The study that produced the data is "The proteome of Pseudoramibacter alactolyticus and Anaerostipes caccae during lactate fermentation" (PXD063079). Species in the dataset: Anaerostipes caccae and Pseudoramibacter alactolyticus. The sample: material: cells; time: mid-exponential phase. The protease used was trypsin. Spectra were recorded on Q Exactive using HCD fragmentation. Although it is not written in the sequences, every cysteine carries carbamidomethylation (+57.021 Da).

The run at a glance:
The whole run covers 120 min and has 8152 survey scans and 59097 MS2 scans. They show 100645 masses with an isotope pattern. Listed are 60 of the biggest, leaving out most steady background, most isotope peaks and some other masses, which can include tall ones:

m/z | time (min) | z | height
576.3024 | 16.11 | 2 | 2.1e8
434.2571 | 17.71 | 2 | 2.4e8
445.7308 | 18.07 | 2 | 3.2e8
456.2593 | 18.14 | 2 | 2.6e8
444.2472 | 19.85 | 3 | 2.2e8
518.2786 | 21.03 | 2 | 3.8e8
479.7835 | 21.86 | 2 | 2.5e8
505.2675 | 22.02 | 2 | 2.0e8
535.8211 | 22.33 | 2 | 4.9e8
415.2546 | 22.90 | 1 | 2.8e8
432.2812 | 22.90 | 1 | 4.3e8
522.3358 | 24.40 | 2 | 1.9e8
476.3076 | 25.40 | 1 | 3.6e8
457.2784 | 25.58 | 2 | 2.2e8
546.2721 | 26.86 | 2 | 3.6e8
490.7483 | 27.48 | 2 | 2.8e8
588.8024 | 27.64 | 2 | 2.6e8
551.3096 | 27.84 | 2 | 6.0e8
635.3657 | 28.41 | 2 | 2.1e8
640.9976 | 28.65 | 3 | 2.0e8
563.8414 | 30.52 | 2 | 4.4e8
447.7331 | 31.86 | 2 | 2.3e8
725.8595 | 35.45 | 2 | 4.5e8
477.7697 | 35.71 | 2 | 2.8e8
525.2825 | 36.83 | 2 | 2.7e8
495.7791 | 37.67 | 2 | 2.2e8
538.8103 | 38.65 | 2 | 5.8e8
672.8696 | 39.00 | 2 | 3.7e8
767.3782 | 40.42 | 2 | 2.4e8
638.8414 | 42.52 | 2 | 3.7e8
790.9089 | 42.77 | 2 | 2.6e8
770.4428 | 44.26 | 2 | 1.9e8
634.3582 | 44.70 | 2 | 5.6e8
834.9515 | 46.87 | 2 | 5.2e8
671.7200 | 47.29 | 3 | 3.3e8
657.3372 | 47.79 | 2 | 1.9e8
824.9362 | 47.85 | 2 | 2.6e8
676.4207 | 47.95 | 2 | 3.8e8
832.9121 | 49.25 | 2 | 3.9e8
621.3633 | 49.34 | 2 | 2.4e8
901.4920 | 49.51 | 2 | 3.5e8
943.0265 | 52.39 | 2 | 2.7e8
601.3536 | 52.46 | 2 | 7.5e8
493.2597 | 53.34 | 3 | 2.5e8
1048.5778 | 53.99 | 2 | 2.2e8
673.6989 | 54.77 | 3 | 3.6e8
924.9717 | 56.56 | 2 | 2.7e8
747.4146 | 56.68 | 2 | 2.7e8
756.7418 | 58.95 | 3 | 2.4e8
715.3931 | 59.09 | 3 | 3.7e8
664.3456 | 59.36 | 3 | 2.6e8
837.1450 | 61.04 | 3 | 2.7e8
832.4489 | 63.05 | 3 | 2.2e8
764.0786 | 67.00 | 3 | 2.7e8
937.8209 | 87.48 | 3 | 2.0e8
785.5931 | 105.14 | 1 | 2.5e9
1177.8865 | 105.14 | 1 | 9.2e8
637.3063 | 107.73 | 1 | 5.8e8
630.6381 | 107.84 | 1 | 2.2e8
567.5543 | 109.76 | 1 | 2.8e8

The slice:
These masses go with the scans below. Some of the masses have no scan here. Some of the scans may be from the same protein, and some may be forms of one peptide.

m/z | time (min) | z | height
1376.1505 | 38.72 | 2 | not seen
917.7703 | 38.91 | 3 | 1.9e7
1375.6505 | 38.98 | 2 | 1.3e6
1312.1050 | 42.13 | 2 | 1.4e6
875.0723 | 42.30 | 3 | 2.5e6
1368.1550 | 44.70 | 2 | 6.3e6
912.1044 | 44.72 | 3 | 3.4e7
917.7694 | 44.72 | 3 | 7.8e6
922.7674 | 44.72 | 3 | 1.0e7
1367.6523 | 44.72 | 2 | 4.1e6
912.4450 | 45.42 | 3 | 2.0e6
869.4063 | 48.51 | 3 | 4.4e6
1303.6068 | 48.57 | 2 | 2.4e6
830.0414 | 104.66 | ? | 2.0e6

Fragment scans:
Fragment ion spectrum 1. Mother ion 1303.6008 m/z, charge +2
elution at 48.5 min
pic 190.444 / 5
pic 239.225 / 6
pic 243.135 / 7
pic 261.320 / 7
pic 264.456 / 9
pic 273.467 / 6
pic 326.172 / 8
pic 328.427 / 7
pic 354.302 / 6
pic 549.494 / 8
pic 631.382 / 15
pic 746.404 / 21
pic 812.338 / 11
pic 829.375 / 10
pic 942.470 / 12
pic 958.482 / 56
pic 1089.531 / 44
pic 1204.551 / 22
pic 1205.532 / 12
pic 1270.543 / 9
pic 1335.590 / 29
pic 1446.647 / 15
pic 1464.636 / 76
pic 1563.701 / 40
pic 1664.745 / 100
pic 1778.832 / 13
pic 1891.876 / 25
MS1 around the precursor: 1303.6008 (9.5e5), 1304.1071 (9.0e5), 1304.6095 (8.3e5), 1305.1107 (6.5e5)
Ion assignments:
- 1664.745: y(14)
- 1464.636: y(12)
- 958.482: y(8)
- 1089.531: y(9)
- 1563.701: y(13)
- 1335.590: y(11)
- 1891.876: y(16)
- 1204.551: y(10)
- 746.404: y(6)
- 631.382: y(5)
- 812.338: b(8)-NH3
- 829.375: b(8)
- 326.172: b(3)-H2O
- 243.135: int IE
Possible peptides:
1. ITEADGQNITVEMDMPDDIEITR	very high, 99%
Source protein: Electron transfer flavoprotein small subunit (ANACAC_01351, B0MCQ9, Anaerostipes caccae)

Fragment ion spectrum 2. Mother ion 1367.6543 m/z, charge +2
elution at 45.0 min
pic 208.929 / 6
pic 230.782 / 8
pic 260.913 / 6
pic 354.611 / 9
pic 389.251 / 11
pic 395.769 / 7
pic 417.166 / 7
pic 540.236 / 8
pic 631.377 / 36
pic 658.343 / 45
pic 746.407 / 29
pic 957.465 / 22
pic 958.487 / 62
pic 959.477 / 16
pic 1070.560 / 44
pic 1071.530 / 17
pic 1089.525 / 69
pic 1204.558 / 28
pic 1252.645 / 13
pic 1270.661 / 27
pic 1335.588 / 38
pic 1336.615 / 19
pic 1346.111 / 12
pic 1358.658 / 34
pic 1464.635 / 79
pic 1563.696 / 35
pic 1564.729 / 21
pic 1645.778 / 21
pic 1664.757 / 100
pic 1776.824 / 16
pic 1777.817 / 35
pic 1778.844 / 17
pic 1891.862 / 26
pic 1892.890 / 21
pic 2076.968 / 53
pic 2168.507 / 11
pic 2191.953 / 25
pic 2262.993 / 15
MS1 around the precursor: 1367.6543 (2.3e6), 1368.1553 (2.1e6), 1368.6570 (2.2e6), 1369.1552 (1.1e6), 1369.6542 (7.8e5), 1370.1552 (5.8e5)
Against scan 1, this peptide measures about 128.11 Da heavier. Recurring here: scan 1's y(8), y(9), y(10), y(11), y(12), y(13), y(14) and y(16). Shifted by that mass: scan 1's b(8) to 957.465 (b(9) here).
Ion assignments:
- 1664.757: y(14)
- 1464.635: y(12)
- 1089.525: y(9)
- 958.487: y(8)
- 2076.968: y(18)
- 658.343: b(6)
- 1070.560: b(10)
- 1335.588: y(11)
- 631.377: y(5)
- 1777.817: y(15)
- 1563.696: y(13)
- 1358.658: precursor-H2O²⁺
- 746.407: y(6)
- 1204.558: y(10)
- 1270.661: b(12)
- 1891.862: y(16)
- 2191.953: y(19)
- 957.465: b(9)
- 1645.778: b(15)
- 1071.530: y(9)-H2O
- 1776.824: b(16)
- 2262.993: y(20)
- 1252.645: b(12)-H2O
- 389.251: y(3)
Possible peptides:
1. KITEADGQNITVEMDMPDDIEITR	very high, 99%
Source protein: Electron transfer flavoprotein small subunit (ANACAC_01351, B0MCQ9, Anaerostipes caccae)

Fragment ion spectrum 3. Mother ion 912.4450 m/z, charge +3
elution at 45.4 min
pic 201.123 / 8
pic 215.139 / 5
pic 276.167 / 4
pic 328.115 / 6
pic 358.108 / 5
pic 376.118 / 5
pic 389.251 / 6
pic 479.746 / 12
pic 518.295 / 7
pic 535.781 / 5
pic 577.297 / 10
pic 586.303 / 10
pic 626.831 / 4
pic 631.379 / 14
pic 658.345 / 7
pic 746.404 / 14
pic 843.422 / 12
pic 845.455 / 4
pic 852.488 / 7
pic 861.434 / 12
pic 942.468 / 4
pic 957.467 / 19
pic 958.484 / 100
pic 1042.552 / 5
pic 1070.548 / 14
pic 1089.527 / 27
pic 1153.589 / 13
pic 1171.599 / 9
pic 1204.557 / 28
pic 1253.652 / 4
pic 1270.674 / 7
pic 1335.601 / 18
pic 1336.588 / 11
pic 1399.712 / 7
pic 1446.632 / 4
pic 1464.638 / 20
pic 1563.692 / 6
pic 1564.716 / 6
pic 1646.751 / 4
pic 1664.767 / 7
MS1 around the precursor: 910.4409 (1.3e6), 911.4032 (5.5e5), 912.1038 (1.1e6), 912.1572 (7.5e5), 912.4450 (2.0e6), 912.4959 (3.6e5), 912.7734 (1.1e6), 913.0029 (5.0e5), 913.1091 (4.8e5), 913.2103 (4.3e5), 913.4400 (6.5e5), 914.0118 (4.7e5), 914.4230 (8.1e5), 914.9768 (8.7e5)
Ion assignments:
- 958.484: y(8)
- 1204.557: y(10)
- 1089.527: y(9)
- 1464.638: y(12)
- 957.467: b(9)
- 1335.601: y(11)
- 1070.548: b(10)
- 631.379: y(5)
- 746.404: y(6)
- 1153.589: b(11)-H2O
- 479.746: y(8)²⁺
- 861.434: y(7)
- 843.422: b(8)
- 586.303: b(11)²⁺
- 577.297: b(11)-H2O²⁺
- 1171.599: b(11)
- 201.123: int TV
- 1270.674: b(12)
- 1664.767: y(14)
- 658.345: b(6)
- 518.295: y(4)
- 1399.712: b(13)
- 328.115: int PDD
- 1563.692: y(13)
- 389.251: y(3)
- 535.781: b(10)²⁺
- 1042.552: a(10)
- 376.118: int EMD
- 215.139: int IT
- 358.108: int EMD-H2O
- 626.831: b(12)-H2O²⁺
- 1253.652: b(12)-NH3
- 1646.751: y(14)-H2O
- 1446.632: y(12)-H2O
- 276.167: y(2)
Possible peptides:
1. KITEADGQNITVEMDMPDDIEITR as its M+1 isotope	high, 90%
Source protein: Electron transfer flavoprotein small subunit (ANACAC_01351, B0MCQ9, Anaerostipes caccae)

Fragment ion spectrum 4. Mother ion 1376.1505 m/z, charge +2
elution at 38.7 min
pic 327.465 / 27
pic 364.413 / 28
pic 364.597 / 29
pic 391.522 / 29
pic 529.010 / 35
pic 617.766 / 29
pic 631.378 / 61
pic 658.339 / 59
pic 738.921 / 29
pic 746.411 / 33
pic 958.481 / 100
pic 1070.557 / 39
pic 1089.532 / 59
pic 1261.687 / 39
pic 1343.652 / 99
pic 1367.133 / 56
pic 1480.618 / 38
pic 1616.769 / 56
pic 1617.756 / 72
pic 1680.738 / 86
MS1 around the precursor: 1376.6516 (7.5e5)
Ion assignments:
- 958.481: y(8)
- 1343.652: precursor-CH4SO²⁺
- 1680.738: y(14)
- 631.378: y(5)
- 1089.532: y(9)
- 658.339: b(6)
- 1367.133: precursor-NH3²⁺
- 1070.557: b(10)
- 1480.618: y(12)
- 746.411: y(6)
Possible peptides:
1. KITEADGQNITVEM[+15.9949]DMPDDIEITR as its M+1 isotope	high, 85%
2. anything else	very low, 15%
Source protein: Electron transfer flavoprotein small subunit (ANACAC_01351, B0MCQ9, Anaerostipes caccae)

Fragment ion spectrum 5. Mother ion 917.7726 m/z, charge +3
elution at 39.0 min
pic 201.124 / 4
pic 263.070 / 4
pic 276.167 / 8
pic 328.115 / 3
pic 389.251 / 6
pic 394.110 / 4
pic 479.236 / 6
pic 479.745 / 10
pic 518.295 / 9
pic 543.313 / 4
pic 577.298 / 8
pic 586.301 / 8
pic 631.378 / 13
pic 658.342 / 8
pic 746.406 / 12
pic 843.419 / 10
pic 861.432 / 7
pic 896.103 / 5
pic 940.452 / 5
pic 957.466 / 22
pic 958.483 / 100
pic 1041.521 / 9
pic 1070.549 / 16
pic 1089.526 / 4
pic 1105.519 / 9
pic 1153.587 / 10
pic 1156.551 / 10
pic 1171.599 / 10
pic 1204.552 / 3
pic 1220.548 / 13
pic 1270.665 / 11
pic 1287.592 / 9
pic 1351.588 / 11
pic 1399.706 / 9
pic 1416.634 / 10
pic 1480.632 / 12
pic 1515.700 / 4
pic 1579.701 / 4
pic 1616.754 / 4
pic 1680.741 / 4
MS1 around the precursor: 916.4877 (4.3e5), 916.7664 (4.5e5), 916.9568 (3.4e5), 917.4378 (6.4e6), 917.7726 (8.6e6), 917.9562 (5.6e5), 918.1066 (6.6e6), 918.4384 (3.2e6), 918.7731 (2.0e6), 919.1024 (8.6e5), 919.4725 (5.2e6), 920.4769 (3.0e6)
Ion assignments:
- 958.483: y(8)
- 957.466: b(9)
- 1070.549: b(10)
- 1220.548: y(10)
- 631.378: y(5)
- 1480.632: y(12)
- 746.406: y(6)
- 1351.588: y(11)
- 1270.665: b(12)
- 1156.551: y(10)-CH4SO
- 843.419: b(8)
- 1416.634: y(12)-CH4SO
- 1171.599: b(11)
- 1153.587: b(11)-H2O
- 479.745: y(8)²⁺
- 1105.519: y(9)
- 518.295: y(4)
- 1041.521: y(9)-CH4SO
- 1287.592: y(11)-CH4SO
- 1399.706: b(13)
- 658.342: b(6)
- 577.298: b(11)-H2O²⁺
- 586.301: b(11)²⁺
- 276.167: y(2)
- 861.432: y(7)
- 389.251: y(3)
- 479.236: b(9)²⁺
- 896.103: precursor-CH4SO³⁺
- 1680.741: y(14)
- 1579.701: y(13)
- 263.070: int DM[+15.9949]
- 201.124: int TV
- 543.313: b(5)
- 1616.754: y(14)-CH4SO
- 394.110: int MDM[+15.9949]
- 1515.700: y(13)-CH4SO
- 328.115: int PDD
Possible peptides:
1. KITEADGQNITVEMDM[+15.9949]PDDIEITR as its M+1 isotope	moderate, 65%
2. KITEADGQNITVEM[+15.9949]DMPDDIEITR as its M+1 isotope	very low, 35%
Source protein: Electron transfer flavoprotein small subunit (ANACAC_01351, B0MCQ9, Anaerostipes caccae)

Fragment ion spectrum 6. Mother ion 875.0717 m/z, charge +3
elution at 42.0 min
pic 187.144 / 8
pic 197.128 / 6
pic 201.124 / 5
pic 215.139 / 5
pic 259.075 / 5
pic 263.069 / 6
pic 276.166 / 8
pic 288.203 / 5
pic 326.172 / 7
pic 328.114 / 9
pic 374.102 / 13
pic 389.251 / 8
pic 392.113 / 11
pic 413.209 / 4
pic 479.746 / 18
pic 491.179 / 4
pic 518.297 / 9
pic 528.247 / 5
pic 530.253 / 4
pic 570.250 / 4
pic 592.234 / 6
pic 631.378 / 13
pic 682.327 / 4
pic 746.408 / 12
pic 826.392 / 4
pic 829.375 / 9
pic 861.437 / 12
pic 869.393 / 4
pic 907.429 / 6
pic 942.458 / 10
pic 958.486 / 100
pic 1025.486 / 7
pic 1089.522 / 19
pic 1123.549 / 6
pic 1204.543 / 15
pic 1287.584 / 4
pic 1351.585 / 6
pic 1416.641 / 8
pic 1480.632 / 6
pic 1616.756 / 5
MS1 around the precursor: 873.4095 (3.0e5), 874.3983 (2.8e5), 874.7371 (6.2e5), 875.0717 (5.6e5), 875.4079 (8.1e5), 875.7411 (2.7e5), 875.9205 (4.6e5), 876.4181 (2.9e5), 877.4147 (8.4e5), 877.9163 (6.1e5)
Ion assignments:
- 958.486: y(8)
- 1089.522: y(9)
- 479.746: y(8)²⁺
- 1204.543: y(10)
- 631.378: y(5)
- 374.102: int EM[+15.9949]D-H2O
- 746.408: y(6)
- 861.437: y(7)
- 392.113: int EM[+15.9949]D
- 942.458: b(9)
- 328.114: int PDD
- 829.375: b(8)
- 518.297: y(4)
- 1416.641: y(12)-CH4SO
- 276.166: y(2)
- 389.251: y(3)
- 187.144: a(2)
- 326.172: b(3)-H2O
- 1025.486: b(10)-H2O
- 1351.585: y(11)
- 1480.632: y(12)
- 263.069: int M[+15.9949]D
- 197.128: b(2)-H2O
- 1616.756: y(14)-CH4SO
- 215.139: b(2)
- 201.124: int TV
- 530.253: b(5)
- 491.179: int VEM[+15.9949]D
- 1287.584: y(11)-CH4SO
Possible peptides:
1. ITEADGQNITVEM[+15.9949]DMPDDIEITR as its M+1 isotope	very high, 99%
Source protein: Electron transfer flavoprotein small subunit (ANACAC_01351, B0MCQ9, Anaerostipes caccae)

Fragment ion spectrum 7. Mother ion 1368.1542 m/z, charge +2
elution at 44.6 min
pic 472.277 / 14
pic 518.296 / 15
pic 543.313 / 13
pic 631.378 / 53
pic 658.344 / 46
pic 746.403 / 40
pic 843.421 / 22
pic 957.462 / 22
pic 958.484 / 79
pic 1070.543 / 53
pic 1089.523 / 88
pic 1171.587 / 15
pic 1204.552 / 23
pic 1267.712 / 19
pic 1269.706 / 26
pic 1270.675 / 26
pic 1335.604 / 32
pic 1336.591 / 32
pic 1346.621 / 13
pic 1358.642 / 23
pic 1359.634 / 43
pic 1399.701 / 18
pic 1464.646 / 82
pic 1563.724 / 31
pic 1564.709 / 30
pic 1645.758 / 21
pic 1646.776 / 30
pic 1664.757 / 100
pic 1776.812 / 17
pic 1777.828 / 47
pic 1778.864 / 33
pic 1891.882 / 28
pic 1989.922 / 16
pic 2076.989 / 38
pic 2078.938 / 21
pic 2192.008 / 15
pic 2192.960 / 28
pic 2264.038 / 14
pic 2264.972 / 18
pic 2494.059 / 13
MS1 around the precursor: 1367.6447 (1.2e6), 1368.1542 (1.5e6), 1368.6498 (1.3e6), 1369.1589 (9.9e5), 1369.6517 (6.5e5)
Ion assignments:
- 1664.757: y(14)
- 1089.523: y(9)
- 1464.646: y(12)
- 958.484: y(8)
- 631.378: y(5)
- 1070.543: b(10)
- 1777.828: y(15)
- 658.344: b(6)
- 746.403: y(6)
- 2076.989: y(18)
- 1335.604: y(11)
- 1563.724: y(13)
- 1891.882: y(16)
- 1270.675: b(12)
- 1204.552: y(10)
- 1358.642: precursor-H2O²⁺
- 957.462: b(9)
- 843.421: b(8)
- 1645.758: b(15)
- 1399.701: b(13)
- 1776.812: b(16)
- 2192.008: y(19)
- 1171.587: b(11)
- 518.296: y(4)
- 472.277: b(4)
- 543.313: b(5)
Possible peptides:
1. KITEADGQNITVEMDMPDDIEITR as its M+1 isotope	very high, 99%
Source protein: Electron transfer flavoprotein small subunit (ANACAC_01351, B0MCQ9, Anaerostipes caccae)

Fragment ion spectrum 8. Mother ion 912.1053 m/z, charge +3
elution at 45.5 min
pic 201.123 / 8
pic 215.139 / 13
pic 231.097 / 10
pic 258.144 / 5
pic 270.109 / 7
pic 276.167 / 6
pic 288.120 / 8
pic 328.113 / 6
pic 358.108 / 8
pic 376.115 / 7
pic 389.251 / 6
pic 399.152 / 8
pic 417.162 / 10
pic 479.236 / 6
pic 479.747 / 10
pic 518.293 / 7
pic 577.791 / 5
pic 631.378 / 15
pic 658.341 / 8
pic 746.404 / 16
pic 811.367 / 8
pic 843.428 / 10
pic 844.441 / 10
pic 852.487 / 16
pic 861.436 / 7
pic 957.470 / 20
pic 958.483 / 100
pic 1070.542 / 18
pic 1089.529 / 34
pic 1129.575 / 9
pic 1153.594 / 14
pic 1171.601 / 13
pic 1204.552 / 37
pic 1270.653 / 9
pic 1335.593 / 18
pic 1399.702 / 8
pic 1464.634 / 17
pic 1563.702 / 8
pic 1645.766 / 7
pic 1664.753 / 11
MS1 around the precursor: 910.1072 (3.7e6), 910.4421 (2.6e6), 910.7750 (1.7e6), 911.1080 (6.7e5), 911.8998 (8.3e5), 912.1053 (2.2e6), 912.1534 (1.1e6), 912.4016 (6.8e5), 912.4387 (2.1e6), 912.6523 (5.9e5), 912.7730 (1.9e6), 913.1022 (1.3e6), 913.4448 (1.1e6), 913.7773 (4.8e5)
Same neutral mass as scan 2, at another charge. Shared peaks include that scan's y(6), y(8), y(9), y(10), y(11), y(12), y(13) and y(14).
Ion assignments:
- 958.483: y(8)
- 1204.552: y(10)
- 1089.529: y(9)
- 957.470: b(9)
- 1335.593: y(11)
- 1070.542: b(10)
- 1464.634: y(12)
- 746.404: y(6)
- 631.378: y(5)
- 1153.594: b(11)-H2O
- 1171.601: b(11)
- 215.139: int IT
- 1664.753: y(14)
- 479.747: y(8)²⁺
- 417.162: int TEAD
- 843.428: b(8)
- 231.097: int TE
- 1270.653: b(12)
- 1399.702: b(13)
- 201.123: int TV
- 358.108: int EMD-H2O
- 658.341: b(6)
- 1563.702: y(13)
- 518.293: y(4)
- 1645.766: b(15)
- 861.436: y(7)
- 376.115: int EMD
- 328.113: int PDD
- 389.251: y(3)
- 276.167: y(2)
- 479.236: b(9)²⁺
- 577.791: b(11)-NH3²⁺
Possible peptides:
1. KITEADGQNITVEMDMPDDIEITR	very high, 99%
Source protein: Electron transfer flavoprotein small subunit (ANACAC_01351, B0MCQ9, Anaerostipes caccae)

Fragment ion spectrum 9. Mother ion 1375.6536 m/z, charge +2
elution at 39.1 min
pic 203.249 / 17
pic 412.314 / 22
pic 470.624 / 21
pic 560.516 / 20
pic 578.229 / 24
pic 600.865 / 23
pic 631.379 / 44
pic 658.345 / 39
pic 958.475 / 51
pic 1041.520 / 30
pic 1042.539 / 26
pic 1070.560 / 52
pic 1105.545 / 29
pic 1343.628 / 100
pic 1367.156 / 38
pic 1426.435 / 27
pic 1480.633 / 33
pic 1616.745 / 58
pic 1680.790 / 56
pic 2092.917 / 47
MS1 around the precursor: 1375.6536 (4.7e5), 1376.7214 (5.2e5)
Ion assignments:
- 1616.745: y(14)-CH4SO
- 1070.560: b(10)
- 958.475: y(8)
- 2092.917: y(18)
- 631.379: y(5)
- 658.345: b(6)
- 1367.156: precursor-NH3²⁺
- 1480.633: y(12)
Possible peptides:
1. KITEADGQNITVEM[+15.9949]DMPDDIEITR	very low, 35%
2. KITEADGQNITVEMDM[+15.9949]PDDIEITR	very low, 25%
3. anything else	low, 40%
Source protein: Electron transfer flavoprotein small subunit (ANACAC_01351, B0MCQ9, Anaerostipes caccae), if the peptide is right

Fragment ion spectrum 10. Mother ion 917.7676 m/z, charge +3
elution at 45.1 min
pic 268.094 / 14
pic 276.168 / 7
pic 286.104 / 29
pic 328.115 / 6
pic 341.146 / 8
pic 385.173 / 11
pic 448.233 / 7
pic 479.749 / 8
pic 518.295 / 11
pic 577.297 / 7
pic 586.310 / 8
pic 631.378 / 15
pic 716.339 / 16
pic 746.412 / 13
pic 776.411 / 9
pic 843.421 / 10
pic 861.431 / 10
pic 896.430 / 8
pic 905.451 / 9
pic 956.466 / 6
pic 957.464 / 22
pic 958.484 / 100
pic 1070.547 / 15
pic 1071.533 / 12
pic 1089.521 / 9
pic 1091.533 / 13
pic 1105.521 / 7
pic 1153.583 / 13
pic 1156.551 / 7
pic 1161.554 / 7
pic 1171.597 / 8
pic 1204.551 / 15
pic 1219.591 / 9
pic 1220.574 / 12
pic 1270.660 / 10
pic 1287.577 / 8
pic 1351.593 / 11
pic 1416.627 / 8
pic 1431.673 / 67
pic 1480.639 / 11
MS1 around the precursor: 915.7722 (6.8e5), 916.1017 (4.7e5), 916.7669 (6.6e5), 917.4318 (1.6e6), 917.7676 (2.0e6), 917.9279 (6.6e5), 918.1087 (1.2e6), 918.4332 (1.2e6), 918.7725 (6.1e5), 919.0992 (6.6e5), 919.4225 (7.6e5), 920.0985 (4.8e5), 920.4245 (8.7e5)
Ion assignments:
- 958.484: y(8)
- 957.464: b(9)
- 1204.551: y(10)
- 631.378: y(5)
- 1070.547: b(10)
- 746.412: y(6)
- 1153.583: b(11)-H2O
- 1480.639: y(12)
- 1351.593: y(11)
- 518.295: y(4)
- 843.421: b(8)
- 861.431: y(7)
- 1270.660: b(12)
- 1089.521: y(9)
- 586.310: b(11)²⁺
- 479.749: y(8)²⁺
- 1171.597: b(11)
- 1416.627: y(12)-CH4SO
- 577.297: b(11)-H2O²⁺
- 276.168: y(2)
- 328.115: int PDD
Possible peptides:
1. KITEADGQNITVEM[+15.9949]DMPDDIEITR as its M+1 isotope	high, 95%
Source protein: Electron transfer flavoprotein small subunit (ANACAC_01351, B0MCQ9, Anaerostipes caccae)

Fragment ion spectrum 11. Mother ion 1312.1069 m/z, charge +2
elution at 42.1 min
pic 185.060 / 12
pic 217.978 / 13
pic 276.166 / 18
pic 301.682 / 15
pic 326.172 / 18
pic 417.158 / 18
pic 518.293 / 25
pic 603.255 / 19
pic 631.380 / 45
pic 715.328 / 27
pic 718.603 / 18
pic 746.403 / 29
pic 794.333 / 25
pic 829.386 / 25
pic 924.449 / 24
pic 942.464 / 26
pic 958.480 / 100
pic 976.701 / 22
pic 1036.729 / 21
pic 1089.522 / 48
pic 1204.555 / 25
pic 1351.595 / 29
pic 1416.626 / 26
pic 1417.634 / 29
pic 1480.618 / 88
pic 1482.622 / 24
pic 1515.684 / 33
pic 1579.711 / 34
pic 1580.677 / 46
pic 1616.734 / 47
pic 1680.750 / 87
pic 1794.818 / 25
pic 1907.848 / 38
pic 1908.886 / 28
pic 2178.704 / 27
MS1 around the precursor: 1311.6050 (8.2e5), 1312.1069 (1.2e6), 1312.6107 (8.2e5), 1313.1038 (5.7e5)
Ion assignments:
- 958.480: y(8)
- 1480.618: y(12)
- 1680.750: y(14)
- 1089.522: y(9)
- 631.380: y(5)
- 1907.848: y(16)
- 1579.711: y(13)
- 1515.684: b(14)-H2O
- 746.403: y(6)
- 1417.634: y(12)-CH4SO 13C
- 1351.595: y(11)
- 715.328: b(7)
- 1416.626: y(12)-CH4SO
- 942.464: b(9)
- 1204.555: y(10)
- 518.293: y(4)
- 924.449: b(9)-H2O
- 326.172: b(3)-H2O
- 276.166: y(2)
Possible peptides:
1. ITEADGQNITVEM[+15.9949]DMPDDIEITR as its M+1 isotope	very high, 99%
Source protein: Electron transfer flavoprotein small subunit (ANACAC_01351, B0MCQ9, Anaerostipes caccae)

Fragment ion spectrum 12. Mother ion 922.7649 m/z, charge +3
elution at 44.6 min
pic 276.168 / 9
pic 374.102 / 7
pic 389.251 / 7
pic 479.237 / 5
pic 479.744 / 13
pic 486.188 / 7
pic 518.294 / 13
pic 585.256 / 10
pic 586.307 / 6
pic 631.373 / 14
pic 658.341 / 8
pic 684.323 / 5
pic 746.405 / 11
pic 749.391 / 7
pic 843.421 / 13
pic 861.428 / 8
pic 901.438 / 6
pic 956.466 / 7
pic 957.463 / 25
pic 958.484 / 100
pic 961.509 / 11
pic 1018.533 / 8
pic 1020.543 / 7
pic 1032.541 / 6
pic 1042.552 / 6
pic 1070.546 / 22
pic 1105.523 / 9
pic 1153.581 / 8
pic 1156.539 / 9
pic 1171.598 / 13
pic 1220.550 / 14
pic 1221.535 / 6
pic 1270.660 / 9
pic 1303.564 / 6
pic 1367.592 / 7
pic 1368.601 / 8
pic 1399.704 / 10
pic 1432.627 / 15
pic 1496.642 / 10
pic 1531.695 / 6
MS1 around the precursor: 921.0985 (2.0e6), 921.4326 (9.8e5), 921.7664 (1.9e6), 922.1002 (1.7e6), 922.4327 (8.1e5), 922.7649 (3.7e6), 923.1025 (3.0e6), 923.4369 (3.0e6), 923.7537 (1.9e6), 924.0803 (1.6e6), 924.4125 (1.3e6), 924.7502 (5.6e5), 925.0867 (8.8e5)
Against scan 8, the neutral mass is about 31.98 Da heavier. The peaks in common include scan 8's y(2), y(3), y(4), y(5), y(6), y(7), y(8) and y(8)²⁺. Moved by the same mass: that scan's y(11) to 1367.592, y(12) to 1496.642.
Ion assignments:
- 958.484: y(8)
- 957.463: b(9)
- 1070.546: b(10)
- 1432.627: y(12)-CH4SO
- 631.373: y(5)
- 1220.550: y(10)
- 1171.598: b(11)
- 518.294: y(4)
- 843.421: b(8)
- 479.744: y(8)²⁺
- 746.405: y(6)
- 1496.642: y(12)
- 1399.704: b(13)
- 1270.660: b(12)
- 1105.523: y(9)
- 276.168: y(2)
- 1368.601: y(11) 13C
- 1153.581: b(11)-H2O
- 861.428: y(7)
- 658.341: b(6)
- 1367.592: y(11)
- 389.251: y(3)
- 1042.552: a(10)
- 901.438: precursor-CH4SO³⁺
- 586.307: b(11)²⁺
- 1531.695: y(13)-CH4SO
- 479.237: b(9)²⁺
Possible peptides:
1. KITEADGQNITVEM[+15.9949]DM[+15.9949]PDDIEITR	very high, 99%
Source protein: Electron transfer flavoprotein small subunit (ANACAC_01351, B0MCQ9, Anaerostipes caccae)

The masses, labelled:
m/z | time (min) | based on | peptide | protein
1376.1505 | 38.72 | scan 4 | KITEADGQNITVEM[+15.9949]DMPDDIEITR as its M+1 isotope | Electron transfer flavoprotein small subunit (B0MCQ9)
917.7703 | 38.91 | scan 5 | KITEADGQNITVEMDM[+15.9949]PDDIEITR as its M+1 isotope (site uncertain) | Electron transfer flavoprotein small subunit (B0MCQ9)
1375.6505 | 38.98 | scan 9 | KITEADGQNITVEM[+15.9949]DMPDDIEITR (only a guess) | Electron transfer flavoprotein small subunit (B0MCQ9), if the peptide is right
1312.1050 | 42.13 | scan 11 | ITEADGQNITVEM[+15.9949]DMPDDIEITR as its M+1 isotope | Electron transfer flavoprotein small subunit (B0MCQ9)
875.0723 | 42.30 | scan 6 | ITEADGQNITVEM[+15.9949]DMPDDIEITR as its M+1 isotope | Electron transfer flavoprotein small subunit (B0MCQ9)
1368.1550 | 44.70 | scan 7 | KITEADGQNITVEMDMPDDIEITR as its M+1 isotope | Electron transfer flavoprotein small subunit (B0MCQ9)
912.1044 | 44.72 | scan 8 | KITEADGQNITVEMDMPDDIEITR | Electron transfer flavoprotein small subunit (B0MCQ9)
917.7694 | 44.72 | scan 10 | KITEADGQNITVEM[+15.9949]DMPDDIEITR as its M+1 isotope | Electron transfer flavoprotein small subunit (B0MCQ9)
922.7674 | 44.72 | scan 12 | KITEADGQNITVEM[+15.9949]DM[+15.9949]PDDIEITR | Electron transfer flavoprotein small subunit (B0MCQ9)
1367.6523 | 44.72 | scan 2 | KITEADGQNITVEMDMPDDIEITR | Electron transfer flavoprotein small subunit (B0MCQ9)
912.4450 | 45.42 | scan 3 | KITEADGQNITVEMDMPDDIEITR as its M+1 isotope | Electron transfer flavoprotein small subunit (B0MCQ9)
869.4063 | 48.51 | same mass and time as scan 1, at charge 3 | ITEADGQNITVEMDMPDDIEITR | Electron transfer flavoprotein small subunit (B0MCQ9)
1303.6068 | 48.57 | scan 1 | ITEADGQNITVEMDMPDDIEITR | Electron transfer flavoprotein small subunit (B0MCQ9)
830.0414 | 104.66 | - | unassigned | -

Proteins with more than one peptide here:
- Scans 1, 2, 3, 4, 5, 6, 7, 8, 10, 11 and 12: 2 peptides of Electron transfer flavoprotein small subunit (ANACAC_01351, B0MCQ9, Anaerostipes caccae). These scans cover residues 170-193 of its 286 residues. Scan 9 may belong here too.